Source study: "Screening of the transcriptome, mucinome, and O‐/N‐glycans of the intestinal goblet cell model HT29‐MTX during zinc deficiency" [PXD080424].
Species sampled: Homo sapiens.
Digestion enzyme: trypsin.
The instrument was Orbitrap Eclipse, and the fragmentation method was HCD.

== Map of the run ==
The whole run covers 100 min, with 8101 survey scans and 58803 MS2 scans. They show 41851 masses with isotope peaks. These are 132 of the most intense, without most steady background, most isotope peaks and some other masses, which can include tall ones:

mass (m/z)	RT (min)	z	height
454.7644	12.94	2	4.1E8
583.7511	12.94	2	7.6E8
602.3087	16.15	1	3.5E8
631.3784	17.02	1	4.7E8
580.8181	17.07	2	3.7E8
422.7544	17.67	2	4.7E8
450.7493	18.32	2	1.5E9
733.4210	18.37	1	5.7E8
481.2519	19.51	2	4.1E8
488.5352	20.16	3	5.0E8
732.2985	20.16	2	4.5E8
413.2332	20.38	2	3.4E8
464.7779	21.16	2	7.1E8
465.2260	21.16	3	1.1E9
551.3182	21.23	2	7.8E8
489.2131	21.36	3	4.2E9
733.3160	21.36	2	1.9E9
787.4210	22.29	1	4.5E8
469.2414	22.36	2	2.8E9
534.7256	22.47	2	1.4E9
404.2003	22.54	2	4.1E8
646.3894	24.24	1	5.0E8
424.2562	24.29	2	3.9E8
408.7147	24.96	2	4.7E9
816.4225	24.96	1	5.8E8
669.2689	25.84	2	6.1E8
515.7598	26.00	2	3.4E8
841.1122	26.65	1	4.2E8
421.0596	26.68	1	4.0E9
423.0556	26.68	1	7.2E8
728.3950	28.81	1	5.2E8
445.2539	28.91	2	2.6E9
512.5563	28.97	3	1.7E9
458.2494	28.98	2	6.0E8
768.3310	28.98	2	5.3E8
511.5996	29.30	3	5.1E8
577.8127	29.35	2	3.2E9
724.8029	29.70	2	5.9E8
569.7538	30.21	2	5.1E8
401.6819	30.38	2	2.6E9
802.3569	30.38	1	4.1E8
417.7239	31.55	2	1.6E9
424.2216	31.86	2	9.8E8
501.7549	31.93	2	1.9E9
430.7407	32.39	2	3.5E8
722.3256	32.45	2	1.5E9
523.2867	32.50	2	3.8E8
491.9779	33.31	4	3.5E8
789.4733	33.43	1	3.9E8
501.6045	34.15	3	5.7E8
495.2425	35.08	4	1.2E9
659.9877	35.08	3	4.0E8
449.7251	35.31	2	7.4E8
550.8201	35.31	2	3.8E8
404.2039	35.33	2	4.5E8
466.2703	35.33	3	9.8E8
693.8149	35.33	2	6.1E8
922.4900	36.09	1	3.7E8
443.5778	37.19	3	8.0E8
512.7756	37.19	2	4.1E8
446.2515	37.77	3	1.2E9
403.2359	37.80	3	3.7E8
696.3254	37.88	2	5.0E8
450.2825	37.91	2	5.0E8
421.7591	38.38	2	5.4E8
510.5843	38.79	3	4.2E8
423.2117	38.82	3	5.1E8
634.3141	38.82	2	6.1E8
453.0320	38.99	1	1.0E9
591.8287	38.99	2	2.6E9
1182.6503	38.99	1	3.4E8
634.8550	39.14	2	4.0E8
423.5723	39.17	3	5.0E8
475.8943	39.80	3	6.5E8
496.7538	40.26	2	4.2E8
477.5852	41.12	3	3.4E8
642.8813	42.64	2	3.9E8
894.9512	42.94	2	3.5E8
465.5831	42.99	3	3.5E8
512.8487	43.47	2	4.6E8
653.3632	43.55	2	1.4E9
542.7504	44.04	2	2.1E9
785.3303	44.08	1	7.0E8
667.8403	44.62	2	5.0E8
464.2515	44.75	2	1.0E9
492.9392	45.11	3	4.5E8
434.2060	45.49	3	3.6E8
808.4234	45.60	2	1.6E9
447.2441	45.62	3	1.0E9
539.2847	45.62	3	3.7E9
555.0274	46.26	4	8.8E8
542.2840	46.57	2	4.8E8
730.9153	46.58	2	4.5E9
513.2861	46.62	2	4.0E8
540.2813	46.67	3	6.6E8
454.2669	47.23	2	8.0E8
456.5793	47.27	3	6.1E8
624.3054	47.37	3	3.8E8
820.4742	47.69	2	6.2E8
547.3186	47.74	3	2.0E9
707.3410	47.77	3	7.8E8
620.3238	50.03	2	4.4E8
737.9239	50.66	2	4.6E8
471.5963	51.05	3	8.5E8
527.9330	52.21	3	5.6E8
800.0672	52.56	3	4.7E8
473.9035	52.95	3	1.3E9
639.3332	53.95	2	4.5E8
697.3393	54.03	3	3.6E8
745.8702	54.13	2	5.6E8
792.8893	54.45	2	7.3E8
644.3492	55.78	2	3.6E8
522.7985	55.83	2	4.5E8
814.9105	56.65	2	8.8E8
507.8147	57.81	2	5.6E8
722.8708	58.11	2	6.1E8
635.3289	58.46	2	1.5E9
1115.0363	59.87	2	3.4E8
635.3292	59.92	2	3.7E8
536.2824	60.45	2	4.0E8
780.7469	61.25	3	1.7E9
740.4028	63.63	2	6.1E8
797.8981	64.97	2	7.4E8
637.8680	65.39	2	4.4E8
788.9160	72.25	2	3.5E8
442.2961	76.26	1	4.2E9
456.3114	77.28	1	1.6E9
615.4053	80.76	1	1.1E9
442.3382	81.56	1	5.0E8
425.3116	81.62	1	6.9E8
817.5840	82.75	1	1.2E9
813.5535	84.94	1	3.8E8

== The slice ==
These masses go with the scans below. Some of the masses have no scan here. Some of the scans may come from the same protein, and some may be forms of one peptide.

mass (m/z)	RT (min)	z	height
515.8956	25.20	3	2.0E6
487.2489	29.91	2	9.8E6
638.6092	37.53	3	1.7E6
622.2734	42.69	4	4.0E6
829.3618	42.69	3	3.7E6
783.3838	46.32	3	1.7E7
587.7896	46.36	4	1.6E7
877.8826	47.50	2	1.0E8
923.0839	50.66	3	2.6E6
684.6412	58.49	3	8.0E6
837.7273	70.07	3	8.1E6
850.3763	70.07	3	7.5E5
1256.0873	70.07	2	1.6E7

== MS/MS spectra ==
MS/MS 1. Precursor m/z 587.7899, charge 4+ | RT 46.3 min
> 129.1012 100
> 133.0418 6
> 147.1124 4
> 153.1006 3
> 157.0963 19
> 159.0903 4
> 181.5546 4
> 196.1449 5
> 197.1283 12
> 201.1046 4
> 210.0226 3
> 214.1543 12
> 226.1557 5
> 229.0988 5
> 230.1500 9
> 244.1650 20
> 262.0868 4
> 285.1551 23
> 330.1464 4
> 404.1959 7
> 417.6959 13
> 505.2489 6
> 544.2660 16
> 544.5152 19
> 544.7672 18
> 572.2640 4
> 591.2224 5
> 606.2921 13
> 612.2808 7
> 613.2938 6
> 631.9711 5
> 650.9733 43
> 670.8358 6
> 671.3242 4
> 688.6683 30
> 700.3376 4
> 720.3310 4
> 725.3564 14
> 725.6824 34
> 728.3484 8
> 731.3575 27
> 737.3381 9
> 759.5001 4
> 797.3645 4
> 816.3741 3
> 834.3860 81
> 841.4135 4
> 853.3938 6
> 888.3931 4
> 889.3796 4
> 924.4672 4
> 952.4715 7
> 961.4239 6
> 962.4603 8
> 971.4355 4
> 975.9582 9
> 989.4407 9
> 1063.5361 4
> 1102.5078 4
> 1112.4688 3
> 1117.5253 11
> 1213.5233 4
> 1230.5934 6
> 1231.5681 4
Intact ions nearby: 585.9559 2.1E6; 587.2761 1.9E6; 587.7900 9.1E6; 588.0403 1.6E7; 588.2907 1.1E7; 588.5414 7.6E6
Top candidate: GVQLGGWRDGVC(+57.02)TKPMTTC(+57.02)PK [99%]
Annotated peaks: {"a2": 129.1012, "immonium C(cam)": 133.0418, "y1": 147.1124, "b2": 157.0963, "immonium W": 159.0903, "int PM-CO": 201.1046, "y2-H2O": 226.1557, "int PM": 229.0988, "int TK": 230.1500, "y2": 244.1650, "int C(+57.02)T": 262.0868, "b3": 285.1551, "int PMT": 330.1464, "y3": 404.1959, "y7++": 417.6959, "y4": 505.2489, "y5": 606.2921, "y10++": 612.2808, "y16+++": 631.9711, "y17+++": 650.9733, "y18+++": 688.6683, "y19+++": 731.3575, "y6": 737.3381, "y7-H2O": 816.3741, "y7": 834.3860, "b9-NH3": 952.4715, "y17++": 975.9582, "y9": 1063.5361}

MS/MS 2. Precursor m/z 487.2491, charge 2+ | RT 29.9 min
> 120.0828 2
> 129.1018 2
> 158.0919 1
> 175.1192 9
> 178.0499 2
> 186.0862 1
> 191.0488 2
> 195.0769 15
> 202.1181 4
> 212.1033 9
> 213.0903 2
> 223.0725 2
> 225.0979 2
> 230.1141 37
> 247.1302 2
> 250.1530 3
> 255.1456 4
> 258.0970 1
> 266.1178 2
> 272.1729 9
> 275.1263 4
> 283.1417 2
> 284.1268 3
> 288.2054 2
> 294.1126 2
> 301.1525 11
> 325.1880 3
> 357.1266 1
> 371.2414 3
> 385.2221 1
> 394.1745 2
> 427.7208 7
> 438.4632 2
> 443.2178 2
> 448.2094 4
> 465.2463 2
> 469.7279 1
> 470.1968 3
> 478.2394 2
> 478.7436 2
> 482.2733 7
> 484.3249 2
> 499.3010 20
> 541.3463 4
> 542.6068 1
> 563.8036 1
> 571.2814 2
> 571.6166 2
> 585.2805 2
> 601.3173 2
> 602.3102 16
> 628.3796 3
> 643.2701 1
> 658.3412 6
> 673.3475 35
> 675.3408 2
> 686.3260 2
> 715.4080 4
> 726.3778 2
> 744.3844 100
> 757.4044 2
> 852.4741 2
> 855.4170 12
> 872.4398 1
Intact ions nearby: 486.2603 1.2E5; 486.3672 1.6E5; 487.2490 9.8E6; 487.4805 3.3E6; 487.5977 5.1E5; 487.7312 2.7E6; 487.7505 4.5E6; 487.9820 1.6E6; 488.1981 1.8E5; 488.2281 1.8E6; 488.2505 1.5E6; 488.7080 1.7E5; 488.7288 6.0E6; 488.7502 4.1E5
Top candidate: TQAACPNIR [99%]
Annotated peaks: {"y1-NH3": 158.0919, "y1": 175.1192, "a2": 202.1181, "b2-H2O": 212.1033, "b2-NH3": 213.0903, "b2": 230.1141, "y4++": 250.1530, "b3-H2O": 283.1417, "b3-NH3": 284.1268, "y2": 288.2054, "b3": 301.1525, "int PNI": 325.1880, "y3-NH3": 385.2221, "precursor-H2O++": 478.2394, "y4-NH3": 482.2733, "y4": 499.3010, "y5-NH3": 585.2805, "y5": 602.3102, "y6": 673.3475, "y7": 744.3844, "y8-NH3": 855.4170, "y8": 872.4398}

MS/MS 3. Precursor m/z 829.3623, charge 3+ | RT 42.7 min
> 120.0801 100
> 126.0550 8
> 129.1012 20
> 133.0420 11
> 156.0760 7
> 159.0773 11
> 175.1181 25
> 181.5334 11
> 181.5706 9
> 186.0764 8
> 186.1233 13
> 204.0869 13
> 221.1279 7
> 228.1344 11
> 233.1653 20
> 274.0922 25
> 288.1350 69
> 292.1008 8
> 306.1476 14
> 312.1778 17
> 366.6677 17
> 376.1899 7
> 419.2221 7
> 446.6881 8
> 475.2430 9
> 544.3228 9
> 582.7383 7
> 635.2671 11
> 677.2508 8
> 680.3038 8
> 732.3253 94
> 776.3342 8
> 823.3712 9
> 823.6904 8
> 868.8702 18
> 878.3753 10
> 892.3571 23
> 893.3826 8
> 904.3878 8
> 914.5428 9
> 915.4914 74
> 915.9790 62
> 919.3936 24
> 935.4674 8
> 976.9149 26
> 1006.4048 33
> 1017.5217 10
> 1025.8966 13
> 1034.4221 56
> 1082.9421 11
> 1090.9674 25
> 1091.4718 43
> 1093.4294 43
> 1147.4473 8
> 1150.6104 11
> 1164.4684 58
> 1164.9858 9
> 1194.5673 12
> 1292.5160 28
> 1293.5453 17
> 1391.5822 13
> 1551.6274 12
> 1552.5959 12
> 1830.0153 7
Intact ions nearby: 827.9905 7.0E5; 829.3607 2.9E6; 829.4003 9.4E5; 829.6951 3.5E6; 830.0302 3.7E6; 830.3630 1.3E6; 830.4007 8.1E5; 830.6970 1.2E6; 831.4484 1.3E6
Top candidate: GTFLDDTGKC(+57.02)VQASNC(+57.02)PC(+57.02)YHR [99%]
Annotated peaks: {"immonium F": 120.0801, "immonium C(cam)": 133.0420, "b2": 159.0773, "y1": 175.1181, "int GK": 186.1233, "int VQ": 228.1344, "b3-H2O": 288.1350, "b3": 306.1476, "y2": 312.1778, "y5++": 366.6677, "int FLD": 376.1899, "b4": 419.2221, "y6++": 446.6881, "y3": 475.2430, "y9++": 582.7383, "y4": 635.2671, "y5": 732.3253, "precursor-H2O+++": 823.3712, "precursor-NH3+++": 823.6904, "y14++": 868.8702, "y6": 892.3571, "y15++": 919.3936, "y16++": 976.9149, "y7": 1006.4048, "y17-NH3++": 1025.8966, "y17++": 1034.4221, "y18++": 1090.9674, "y18++ M+1": 1091.4718, "y8": 1093.4294, "y9-NH3": 1147.4473, "y9": 1164.4684, "b11": 1194.5673, "y10": 1292.5160, "y11": 1391.5822, "y12": 1551.6274}

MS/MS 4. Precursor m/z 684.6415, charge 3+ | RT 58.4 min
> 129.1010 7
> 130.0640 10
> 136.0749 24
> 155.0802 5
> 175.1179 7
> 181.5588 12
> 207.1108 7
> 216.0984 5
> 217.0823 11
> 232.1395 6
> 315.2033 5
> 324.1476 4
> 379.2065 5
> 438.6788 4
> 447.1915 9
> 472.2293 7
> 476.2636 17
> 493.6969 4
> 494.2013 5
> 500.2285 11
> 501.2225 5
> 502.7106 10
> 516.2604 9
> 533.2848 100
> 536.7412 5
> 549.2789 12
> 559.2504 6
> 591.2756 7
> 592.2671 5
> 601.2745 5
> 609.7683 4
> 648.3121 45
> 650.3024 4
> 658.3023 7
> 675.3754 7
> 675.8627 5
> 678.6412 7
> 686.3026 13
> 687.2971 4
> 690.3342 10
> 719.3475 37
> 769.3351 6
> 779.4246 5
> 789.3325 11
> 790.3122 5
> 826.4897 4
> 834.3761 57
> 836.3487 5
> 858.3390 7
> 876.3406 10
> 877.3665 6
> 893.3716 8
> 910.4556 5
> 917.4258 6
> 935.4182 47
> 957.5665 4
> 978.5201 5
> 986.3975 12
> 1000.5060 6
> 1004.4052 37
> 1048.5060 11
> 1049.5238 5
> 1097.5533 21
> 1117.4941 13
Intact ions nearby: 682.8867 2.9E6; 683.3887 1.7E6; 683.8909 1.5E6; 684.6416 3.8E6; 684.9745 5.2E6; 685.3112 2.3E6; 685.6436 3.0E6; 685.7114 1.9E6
Top candidate: YAQHWCSQLTDADGPFGR [99%]
Annotated peaks: {"immonium Y": 136.0749, "int GP": 155.0802, "y1": 175.1179, "a2": 207.1108, "int SQ": 216.0984, "int TD": 217.0823, "y2": 232.1395, "int HW": 324.1476, "y3": 379.2065, "b7++": 438.6788, "a4": 472.2293, "y4": 476.2636, "b8-H2O++": 493.6969, "b8-NH3++": 494.2013, "b4": 500.2285, "b8++": 502.7106, "y5-NH3": 516.2604, "y5": 533.2848, "b9++": 559.2504, "b10++": 609.7683, "y6": 648.3121, "precursor-H2O+++": 678.6412, "b5": 686.3026, "y7": 719.3475, "y8": 834.3761, "b7-H2O": 858.3390, "b7": 876.3406, "y9-H2O": 917.4258, "y9": 935.4182, "b8-H2O": 986.3975, "b8": 1004.4052, "y10": 1048.5060, "b9": 1117.4941}

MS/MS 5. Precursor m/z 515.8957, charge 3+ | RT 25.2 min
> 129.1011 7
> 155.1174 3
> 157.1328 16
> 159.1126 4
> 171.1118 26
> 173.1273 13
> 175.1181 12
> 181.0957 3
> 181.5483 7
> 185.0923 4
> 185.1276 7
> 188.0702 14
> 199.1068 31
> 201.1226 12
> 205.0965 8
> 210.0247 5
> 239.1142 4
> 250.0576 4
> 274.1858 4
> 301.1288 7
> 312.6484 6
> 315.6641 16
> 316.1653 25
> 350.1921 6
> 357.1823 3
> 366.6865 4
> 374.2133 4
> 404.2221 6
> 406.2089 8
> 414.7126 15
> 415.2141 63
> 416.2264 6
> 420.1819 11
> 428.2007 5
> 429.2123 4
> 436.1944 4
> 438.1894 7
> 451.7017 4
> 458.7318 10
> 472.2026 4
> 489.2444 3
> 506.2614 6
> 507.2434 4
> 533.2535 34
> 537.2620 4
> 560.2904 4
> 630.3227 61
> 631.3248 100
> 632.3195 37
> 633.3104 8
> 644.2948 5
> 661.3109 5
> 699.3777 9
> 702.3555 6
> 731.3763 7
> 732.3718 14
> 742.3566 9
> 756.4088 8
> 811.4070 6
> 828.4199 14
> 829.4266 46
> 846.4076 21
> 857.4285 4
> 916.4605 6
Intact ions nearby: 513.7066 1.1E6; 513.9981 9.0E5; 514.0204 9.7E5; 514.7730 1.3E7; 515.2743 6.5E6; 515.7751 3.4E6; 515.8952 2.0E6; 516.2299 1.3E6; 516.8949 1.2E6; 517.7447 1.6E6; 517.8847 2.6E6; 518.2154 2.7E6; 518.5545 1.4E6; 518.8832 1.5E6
Top candidate: HYHVSTC(+57.02)QPTC(+57.02)R [90%]
Annotated peaks: {"y1": 175.1181, "b2": 301.1288, "b5++": 312.6484, "b3-H2O": 420.1819, "y3": 436.1944, "b3": 438.1894, "y4": 533.2535, "b4": 537.2620, "y5-NH3": 644.2948, "y5": 661.3109}

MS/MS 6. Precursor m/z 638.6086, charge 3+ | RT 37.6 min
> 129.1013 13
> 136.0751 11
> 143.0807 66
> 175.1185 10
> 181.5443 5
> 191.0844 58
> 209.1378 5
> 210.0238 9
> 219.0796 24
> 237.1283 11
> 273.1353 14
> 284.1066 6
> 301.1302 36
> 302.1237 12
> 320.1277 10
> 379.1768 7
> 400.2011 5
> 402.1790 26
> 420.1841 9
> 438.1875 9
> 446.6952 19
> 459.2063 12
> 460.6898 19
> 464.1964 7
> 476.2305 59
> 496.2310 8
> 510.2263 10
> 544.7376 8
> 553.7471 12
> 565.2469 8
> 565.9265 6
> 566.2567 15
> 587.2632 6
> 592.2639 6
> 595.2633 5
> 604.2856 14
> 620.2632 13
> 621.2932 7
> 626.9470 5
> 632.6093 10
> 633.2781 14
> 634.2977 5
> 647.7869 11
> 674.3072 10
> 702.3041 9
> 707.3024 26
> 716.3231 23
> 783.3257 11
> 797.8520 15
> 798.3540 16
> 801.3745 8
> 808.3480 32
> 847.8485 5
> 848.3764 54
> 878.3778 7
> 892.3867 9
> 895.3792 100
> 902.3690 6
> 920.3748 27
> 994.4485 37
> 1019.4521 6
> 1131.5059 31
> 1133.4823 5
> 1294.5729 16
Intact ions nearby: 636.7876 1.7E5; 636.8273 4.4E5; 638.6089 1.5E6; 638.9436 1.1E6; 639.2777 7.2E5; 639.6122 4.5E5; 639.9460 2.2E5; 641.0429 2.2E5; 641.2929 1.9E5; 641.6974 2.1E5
Top candidate: SMTYHYHVSTCQPTCR [99%]
Annotated peaks: {"immonium Y": 136.0751, "y1": 175.1185, "a2": 191.0844, "b2": 219.0796, "int YH-CO": 273.1353, "int YH": 301.1302, "b3": 320.1277, "y3": 379.1768, "int YHV": 400.2011, "int TYH": 402.1790, "int HYH": 438.1875, "y4-NH3": 459.2063, "b7++": 460.6898, "int YHY": 464.1964, "y4": 476.2305, "b8++": 510.2263, "b9-H2O++": 544.7376, "b9++": 553.7471, "int TYHY": 565.2469, "y10++": 566.2567, "y5-NH3": 587.2632, "b10-H2O++": 595.2633, "y5": 604.2856, "precursor-H2O+++": 632.6093, "y11++": 647.7869, "y6": 707.3024, "y12++": 716.3231, "b6": 783.3257, "y13++": 797.8520, "y13++ M+1": 798.3540, "y7": 808.3480, "y14++": 848.3764, "a7": 892.3867, "y8": 895.3792, "b7-H2O": 902.3690, "b7": 920.3748, "y9": 994.4485, "b8": 1019.4521, "y10": 1131.5059, "y11": 1294.5729}

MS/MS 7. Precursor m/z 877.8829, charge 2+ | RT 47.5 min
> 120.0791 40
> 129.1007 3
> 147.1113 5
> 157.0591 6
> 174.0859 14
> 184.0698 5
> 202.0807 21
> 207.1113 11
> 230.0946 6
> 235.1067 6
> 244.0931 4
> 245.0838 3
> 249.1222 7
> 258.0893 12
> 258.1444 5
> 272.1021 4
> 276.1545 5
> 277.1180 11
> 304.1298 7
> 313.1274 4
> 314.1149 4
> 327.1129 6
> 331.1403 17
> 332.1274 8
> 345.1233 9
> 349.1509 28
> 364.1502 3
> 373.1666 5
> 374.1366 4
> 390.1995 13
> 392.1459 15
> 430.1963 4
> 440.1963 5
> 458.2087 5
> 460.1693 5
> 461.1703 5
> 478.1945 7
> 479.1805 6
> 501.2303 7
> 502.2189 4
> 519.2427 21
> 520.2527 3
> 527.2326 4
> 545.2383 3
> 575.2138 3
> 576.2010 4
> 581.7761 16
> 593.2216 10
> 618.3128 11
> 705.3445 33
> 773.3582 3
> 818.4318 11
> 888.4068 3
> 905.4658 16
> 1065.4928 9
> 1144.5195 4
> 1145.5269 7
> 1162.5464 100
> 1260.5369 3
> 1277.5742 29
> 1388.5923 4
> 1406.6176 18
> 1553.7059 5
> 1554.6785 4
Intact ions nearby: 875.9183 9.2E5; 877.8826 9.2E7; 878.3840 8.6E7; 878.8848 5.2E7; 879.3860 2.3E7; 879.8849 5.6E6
Top candidate: NSFEDPC(+57.02)SLSVENEK [99%]
Annotated peaks: {"immonium F": 120.0791, "y1": 147.1113, "a2": 174.0859, "b2-H2O": 184.0698, "b2": 202.0807, "int PC(+57.02)-CO": 230.0946, "int SF": 235.1067, "int EN": 244.0931, "int FE-CO": 249.1222, "int PC(+57.02)": 258.0893, "y2-H2O": 258.1444, "y2": 276.1545, "int FE": 277.1180, "int PC(+57.02)S-H2O": 327.1129, "b3-H2O": 331.1403, "b3-NH3": 332.1274, "int PC(+57.02)S": 345.1233, "b3": 349.1509, "int SFE": 364.1502, "int FED-H2O": 374.1366, "y3": 390.1995, "int FED": 392.1459, "int SVEN": 430.1963, "int PC(+57.02)SL": 458.2087, "b4-NH3": 461.1703, "b4": 478.1945, "int SFED": 479.1805, "y4-H2O": 501.2303, "y4-NH3": 502.2189, "y4": 519.2427, "int PC(+57.02)SLS": 545.2383, "b5-H2O": 575.2138, "b5-NH3": 576.2010, "y10++": 581.7761, "b5": 593.2216, "y5": 618.3128, "y6": 705.3445, "y7": 818.4318, "y8": 905.4658, "y9": 1065.4928, "y10-NH3": 1145.5269, "y10": 1162.5464, "y11-NH3": 1260.5369, "y11": 1277.5742, "y12-H2O": 1388.5923, "y12": 1406.6176}

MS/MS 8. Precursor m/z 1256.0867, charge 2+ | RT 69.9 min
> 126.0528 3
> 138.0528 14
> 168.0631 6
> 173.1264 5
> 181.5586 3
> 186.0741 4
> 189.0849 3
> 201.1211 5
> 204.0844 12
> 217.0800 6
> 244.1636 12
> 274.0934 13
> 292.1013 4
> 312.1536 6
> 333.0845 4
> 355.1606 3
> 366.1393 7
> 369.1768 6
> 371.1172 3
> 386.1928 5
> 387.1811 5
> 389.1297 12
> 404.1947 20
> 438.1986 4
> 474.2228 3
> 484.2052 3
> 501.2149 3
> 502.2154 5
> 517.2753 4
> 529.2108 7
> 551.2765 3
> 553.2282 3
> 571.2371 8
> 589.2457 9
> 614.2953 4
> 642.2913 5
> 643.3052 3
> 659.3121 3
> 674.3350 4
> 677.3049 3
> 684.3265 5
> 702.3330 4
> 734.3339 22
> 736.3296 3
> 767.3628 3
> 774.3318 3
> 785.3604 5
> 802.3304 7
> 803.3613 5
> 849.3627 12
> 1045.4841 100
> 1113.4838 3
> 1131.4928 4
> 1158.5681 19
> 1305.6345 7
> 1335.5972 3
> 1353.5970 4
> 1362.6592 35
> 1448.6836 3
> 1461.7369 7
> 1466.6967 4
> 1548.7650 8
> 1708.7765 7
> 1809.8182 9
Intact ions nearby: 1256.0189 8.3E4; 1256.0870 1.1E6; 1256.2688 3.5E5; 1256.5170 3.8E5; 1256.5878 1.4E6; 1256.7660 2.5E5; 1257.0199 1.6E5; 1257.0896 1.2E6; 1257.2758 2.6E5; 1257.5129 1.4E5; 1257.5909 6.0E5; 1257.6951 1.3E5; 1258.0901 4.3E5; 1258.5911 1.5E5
Top candidate: SLSEGDITC(+57.02)SVGFIPVDGC(+57.02)IC(+57.02)PK [99%]
Annotated peaks: {"a2": 173.1264, "b2": 201.1211, "int SE": 217.0800, "y2": 244.1636, "int PVD": 312.1536, "int DGC(+57.02)": 333.0845, "int PVDG": 369.1768, "int SEGD": 389.1297, "y3": 404.1947, "b5": 474.2228, "y4": 517.2753, "int PVDGC(+57.02)": 529.2108, "b6-H2O": 571.2371, "b6": 589.2457, "int PVDGC(+57.02)I": 642.2913, "a7": 674.3350, "y5": 677.3049, "b7-H2O": 684.3265, "b7": 702.3330, "y6": 734.3339, "b8-H2O": 785.3604, "y7": 849.3627, "y9": 1045.4841, "b11-H2O": 1131.4928, "y10": 1158.5681, "y11": 1305.6345, "b13-H2O": 1335.5972, "b13": 1353.5970, "y12": 1362.6592, "b14-H2O": 1448.6836, "y13": 1461.7369, "b14": 1466.6967, "y14": 1548.7650, "y15": 1708.7765, "y16": 1809.8182}

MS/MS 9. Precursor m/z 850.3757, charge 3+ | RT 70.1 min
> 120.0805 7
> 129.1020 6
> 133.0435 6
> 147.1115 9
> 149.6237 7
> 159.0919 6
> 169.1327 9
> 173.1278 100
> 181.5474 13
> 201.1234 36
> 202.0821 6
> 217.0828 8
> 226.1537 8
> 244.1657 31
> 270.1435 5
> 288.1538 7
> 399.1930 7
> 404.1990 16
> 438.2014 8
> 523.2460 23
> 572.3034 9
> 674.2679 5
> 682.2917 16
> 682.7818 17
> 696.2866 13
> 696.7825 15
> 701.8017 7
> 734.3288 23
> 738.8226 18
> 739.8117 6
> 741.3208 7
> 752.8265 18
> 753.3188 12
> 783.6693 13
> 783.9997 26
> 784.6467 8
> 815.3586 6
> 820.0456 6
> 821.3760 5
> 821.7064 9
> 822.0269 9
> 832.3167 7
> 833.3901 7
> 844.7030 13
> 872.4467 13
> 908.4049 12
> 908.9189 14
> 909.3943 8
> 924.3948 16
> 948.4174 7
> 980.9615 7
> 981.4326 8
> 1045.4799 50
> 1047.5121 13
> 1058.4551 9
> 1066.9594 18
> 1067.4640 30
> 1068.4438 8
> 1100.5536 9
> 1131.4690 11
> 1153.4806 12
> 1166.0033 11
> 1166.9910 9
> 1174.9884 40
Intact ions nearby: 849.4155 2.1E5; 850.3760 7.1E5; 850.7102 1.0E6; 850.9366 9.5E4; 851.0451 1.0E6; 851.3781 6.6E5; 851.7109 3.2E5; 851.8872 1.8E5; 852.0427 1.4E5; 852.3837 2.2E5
Top candidate: SLSEGDITC(+57.02)SVGFIPVDGC(+57.02)IC(+57.02)PK plus a calcium ion in place of two protons (+37.947 Da), site not determined [40%]; alternatively something unlisted [60%]
Annotated peaks: {"immonium F": 120.0805, "y1-H2O": 129.1020, "immonium C(cam)": 133.0435, "y1": 147.1115, "a2": 173.1278, "b2": 201.1234, "int SE": 217.0828, "y2-H2O": 226.1537, "y2": 244.1657, "b3-H2O": 270.1435, "b3": 288.1538, "b4-H2O": 399.1930, "y3": 404.1990, "y9++": 523.2460, "y6": 734.3288, "y21+++": 783.6693, "y21+++ M+1": 783.9997, "y7-NH3": 832.3167, "precursor-NH3+++": 844.7030, "y8": 948.4174, "y9": 1045.4799, "y19-NH3++": 1058.4551, "y19++": 1066.9594, "y19++ M+1": 1067.4640, "y20++": 1131.4690, "y21-H2O++": 1166.0033, "y21++": 1174.9884}

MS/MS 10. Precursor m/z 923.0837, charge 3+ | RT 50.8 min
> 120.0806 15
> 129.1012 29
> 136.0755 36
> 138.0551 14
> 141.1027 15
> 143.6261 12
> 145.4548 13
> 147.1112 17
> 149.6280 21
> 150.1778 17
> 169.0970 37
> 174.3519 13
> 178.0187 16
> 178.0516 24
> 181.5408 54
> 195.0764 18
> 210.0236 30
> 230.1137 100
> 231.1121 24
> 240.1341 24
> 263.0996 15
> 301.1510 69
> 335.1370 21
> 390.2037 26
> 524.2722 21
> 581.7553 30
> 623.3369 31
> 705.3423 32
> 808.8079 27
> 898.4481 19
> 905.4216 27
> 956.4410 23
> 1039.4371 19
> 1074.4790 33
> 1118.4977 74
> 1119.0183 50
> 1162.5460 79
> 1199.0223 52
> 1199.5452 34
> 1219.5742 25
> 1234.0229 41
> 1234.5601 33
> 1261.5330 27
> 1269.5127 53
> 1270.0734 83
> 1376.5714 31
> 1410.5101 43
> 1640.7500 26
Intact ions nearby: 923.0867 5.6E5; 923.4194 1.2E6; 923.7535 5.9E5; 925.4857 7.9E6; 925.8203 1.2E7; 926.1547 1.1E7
Against scan 7, this peptide measures about 1012.48 Da heavier. Recurring here: that scan's y1, y3, y6 and y10.
Top candidate: TQAAC(+57.02)PNIRN(+0.98)SFEDPC(+57.02)SLSVENEK [55%]; alternatively TQAAC(+57.02)PN(+0.98)IRNSFEDPC(+57.02)SLSVENEK [25%]; alternatively something unlisted [20%]
Positional isomers that this scan does not fully resolve.
Annotated peaks, taking the likeliest candidate: {"immonium F": 120.0806, "y1-H2O": 129.1012, "y1": 147.1112, "b2": 230.1137, "b3": 301.1510, "y3": 390.2037, "y6": 705.3423, "y16++": 956.4410, "y19++": 1118.4977, "y10": 1162.5460, "y21++": 1234.0229}

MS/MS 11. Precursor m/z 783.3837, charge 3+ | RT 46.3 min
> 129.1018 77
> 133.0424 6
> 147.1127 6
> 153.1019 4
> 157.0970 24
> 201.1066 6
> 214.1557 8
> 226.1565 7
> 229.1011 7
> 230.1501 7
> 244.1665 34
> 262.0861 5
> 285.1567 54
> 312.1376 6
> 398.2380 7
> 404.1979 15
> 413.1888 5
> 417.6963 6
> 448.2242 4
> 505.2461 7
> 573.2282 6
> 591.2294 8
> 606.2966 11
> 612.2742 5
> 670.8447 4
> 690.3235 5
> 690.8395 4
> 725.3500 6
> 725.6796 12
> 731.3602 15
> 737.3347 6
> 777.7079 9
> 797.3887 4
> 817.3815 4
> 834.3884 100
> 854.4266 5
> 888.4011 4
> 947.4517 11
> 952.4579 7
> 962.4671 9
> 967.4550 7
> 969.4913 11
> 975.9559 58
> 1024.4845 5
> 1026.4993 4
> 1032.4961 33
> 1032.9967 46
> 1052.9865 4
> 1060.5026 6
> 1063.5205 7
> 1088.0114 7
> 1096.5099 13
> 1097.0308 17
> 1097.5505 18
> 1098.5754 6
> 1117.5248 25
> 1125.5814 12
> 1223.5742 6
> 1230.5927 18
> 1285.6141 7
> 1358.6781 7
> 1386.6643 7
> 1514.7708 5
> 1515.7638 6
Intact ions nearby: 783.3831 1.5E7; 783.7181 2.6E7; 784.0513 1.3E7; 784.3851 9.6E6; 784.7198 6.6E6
Same neutral mass as scan 1, in a different charge state and at about the same time. Recurring here: that scan's y4, y5, y6, y7, y7++, y9, y10++ and y17++.
Top candidate: GVQLGGWRDGVC(+57.02)TKPMTTC(+57.02)PK [99%]
Annotated peaks: {"a2": 129.1018, "immonium C(cam)": 133.0424, "y1": 147.1127, "b2": 157.0970, "int PM-CO": 201.1066, "y2-H2O": 226.1565, "int PM": 229.1011, "int TK": 230.1501, "y2": 244.1665, "int C(+57.02)T": 262.0861, "b3": 285.1567, "b4": 398.2380, "y3": 404.1979, "y7++": 417.6963, "y4": 505.2461, "int PMTTC(+57.02)": 591.2294, "y5": 606.2966, "y10++": 612.2742, "y12++": 690.3235, "y6": 737.3347, "precursor-NH3+++": 777.7079, "b15-H2O++": 797.3887, "y14-NH3++": 817.3815, "y7": 834.3884, "y16++": 947.4517, "b9-NH3": 952.4579, "y8": 962.4671, "y17-NH3++": 967.4550, "b9": 969.4913, "y17++": 975.9559, "b10": 1026.4993, "y18++": 1032.4961, "y18++ M+1": 1032.9967, "b19++": 1052.9865, "y9": 1063.5205, "y19-NH3++": 1088.0114, "y19++": 1096.5099, "b11": 1125.5814, "y10": 1223.5742, "b12": 1285.6141, "b13": 1386.6643, "b14": 1514.7708, "b14 M+1": 1515.7638}

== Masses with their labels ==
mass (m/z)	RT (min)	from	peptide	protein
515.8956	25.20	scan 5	HYHVSTC(+57.02)QPTC(+57.02)R	MUC5AC
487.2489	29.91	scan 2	TQAACPNIR	MUC5AC
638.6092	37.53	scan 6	SMTYHYHVSTCQPTCR	MUC5AC
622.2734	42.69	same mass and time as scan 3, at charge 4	GTFLDDTGKC(+57.02)VQASNC(+57.02)PC(+57.02)YHR	MUC5AC
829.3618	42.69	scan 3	GTFLDDTGKC(+57.02)VQASNC(+57.02)PC(+57.02)YHR	MUC5AC
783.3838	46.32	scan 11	GVQLGGWRDGVC(+57.02)TKPMTTC(+57.02)PK	MUC5AC
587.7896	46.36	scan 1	GVQLGGWRDGVC(+57.02)TKPMTTC(+57.02)PK	MUC5AC
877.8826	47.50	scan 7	NSFEDPC(+57.02)SLSVENEK	MUC5AC
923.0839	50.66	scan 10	TQAAC(+57.02)PNIRN(+0.98)SFEDPC(+57.02)SLSVENEK (uncertain)	MUC5AC, if the peptide is right
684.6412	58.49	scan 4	YAQHWCSQLTDADGPFGR	MUC5AC
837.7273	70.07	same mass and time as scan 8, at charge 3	SLSEGDITC(+57.02)SVGFIPVDGC(+57.02)IC(+57.02)PK	MUC5AC
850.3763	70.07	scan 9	SLSEGDITC(+57.02)SVGFIPVDGC(+57.02)IC(+57.02)PK with a calcium ion in place of two protons (+37.947 Da); the site is not settled (only a guess)	MUC5AC, if the peptide is right
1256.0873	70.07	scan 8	SLSEGDITC(+57.02)SVGFIPVDGC(+57.02)IC(+57.02)PK	MUC5AC

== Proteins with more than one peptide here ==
- Scans 1, 2, 3, 4, 5, 6, 7, 8 and 11: 8 peptides of Mucin-5AC (MUC5AC, P98088). These scans cover residues 602-643 and 686-766 of its 5654 residues. Scans 9 and 10 may belong here too.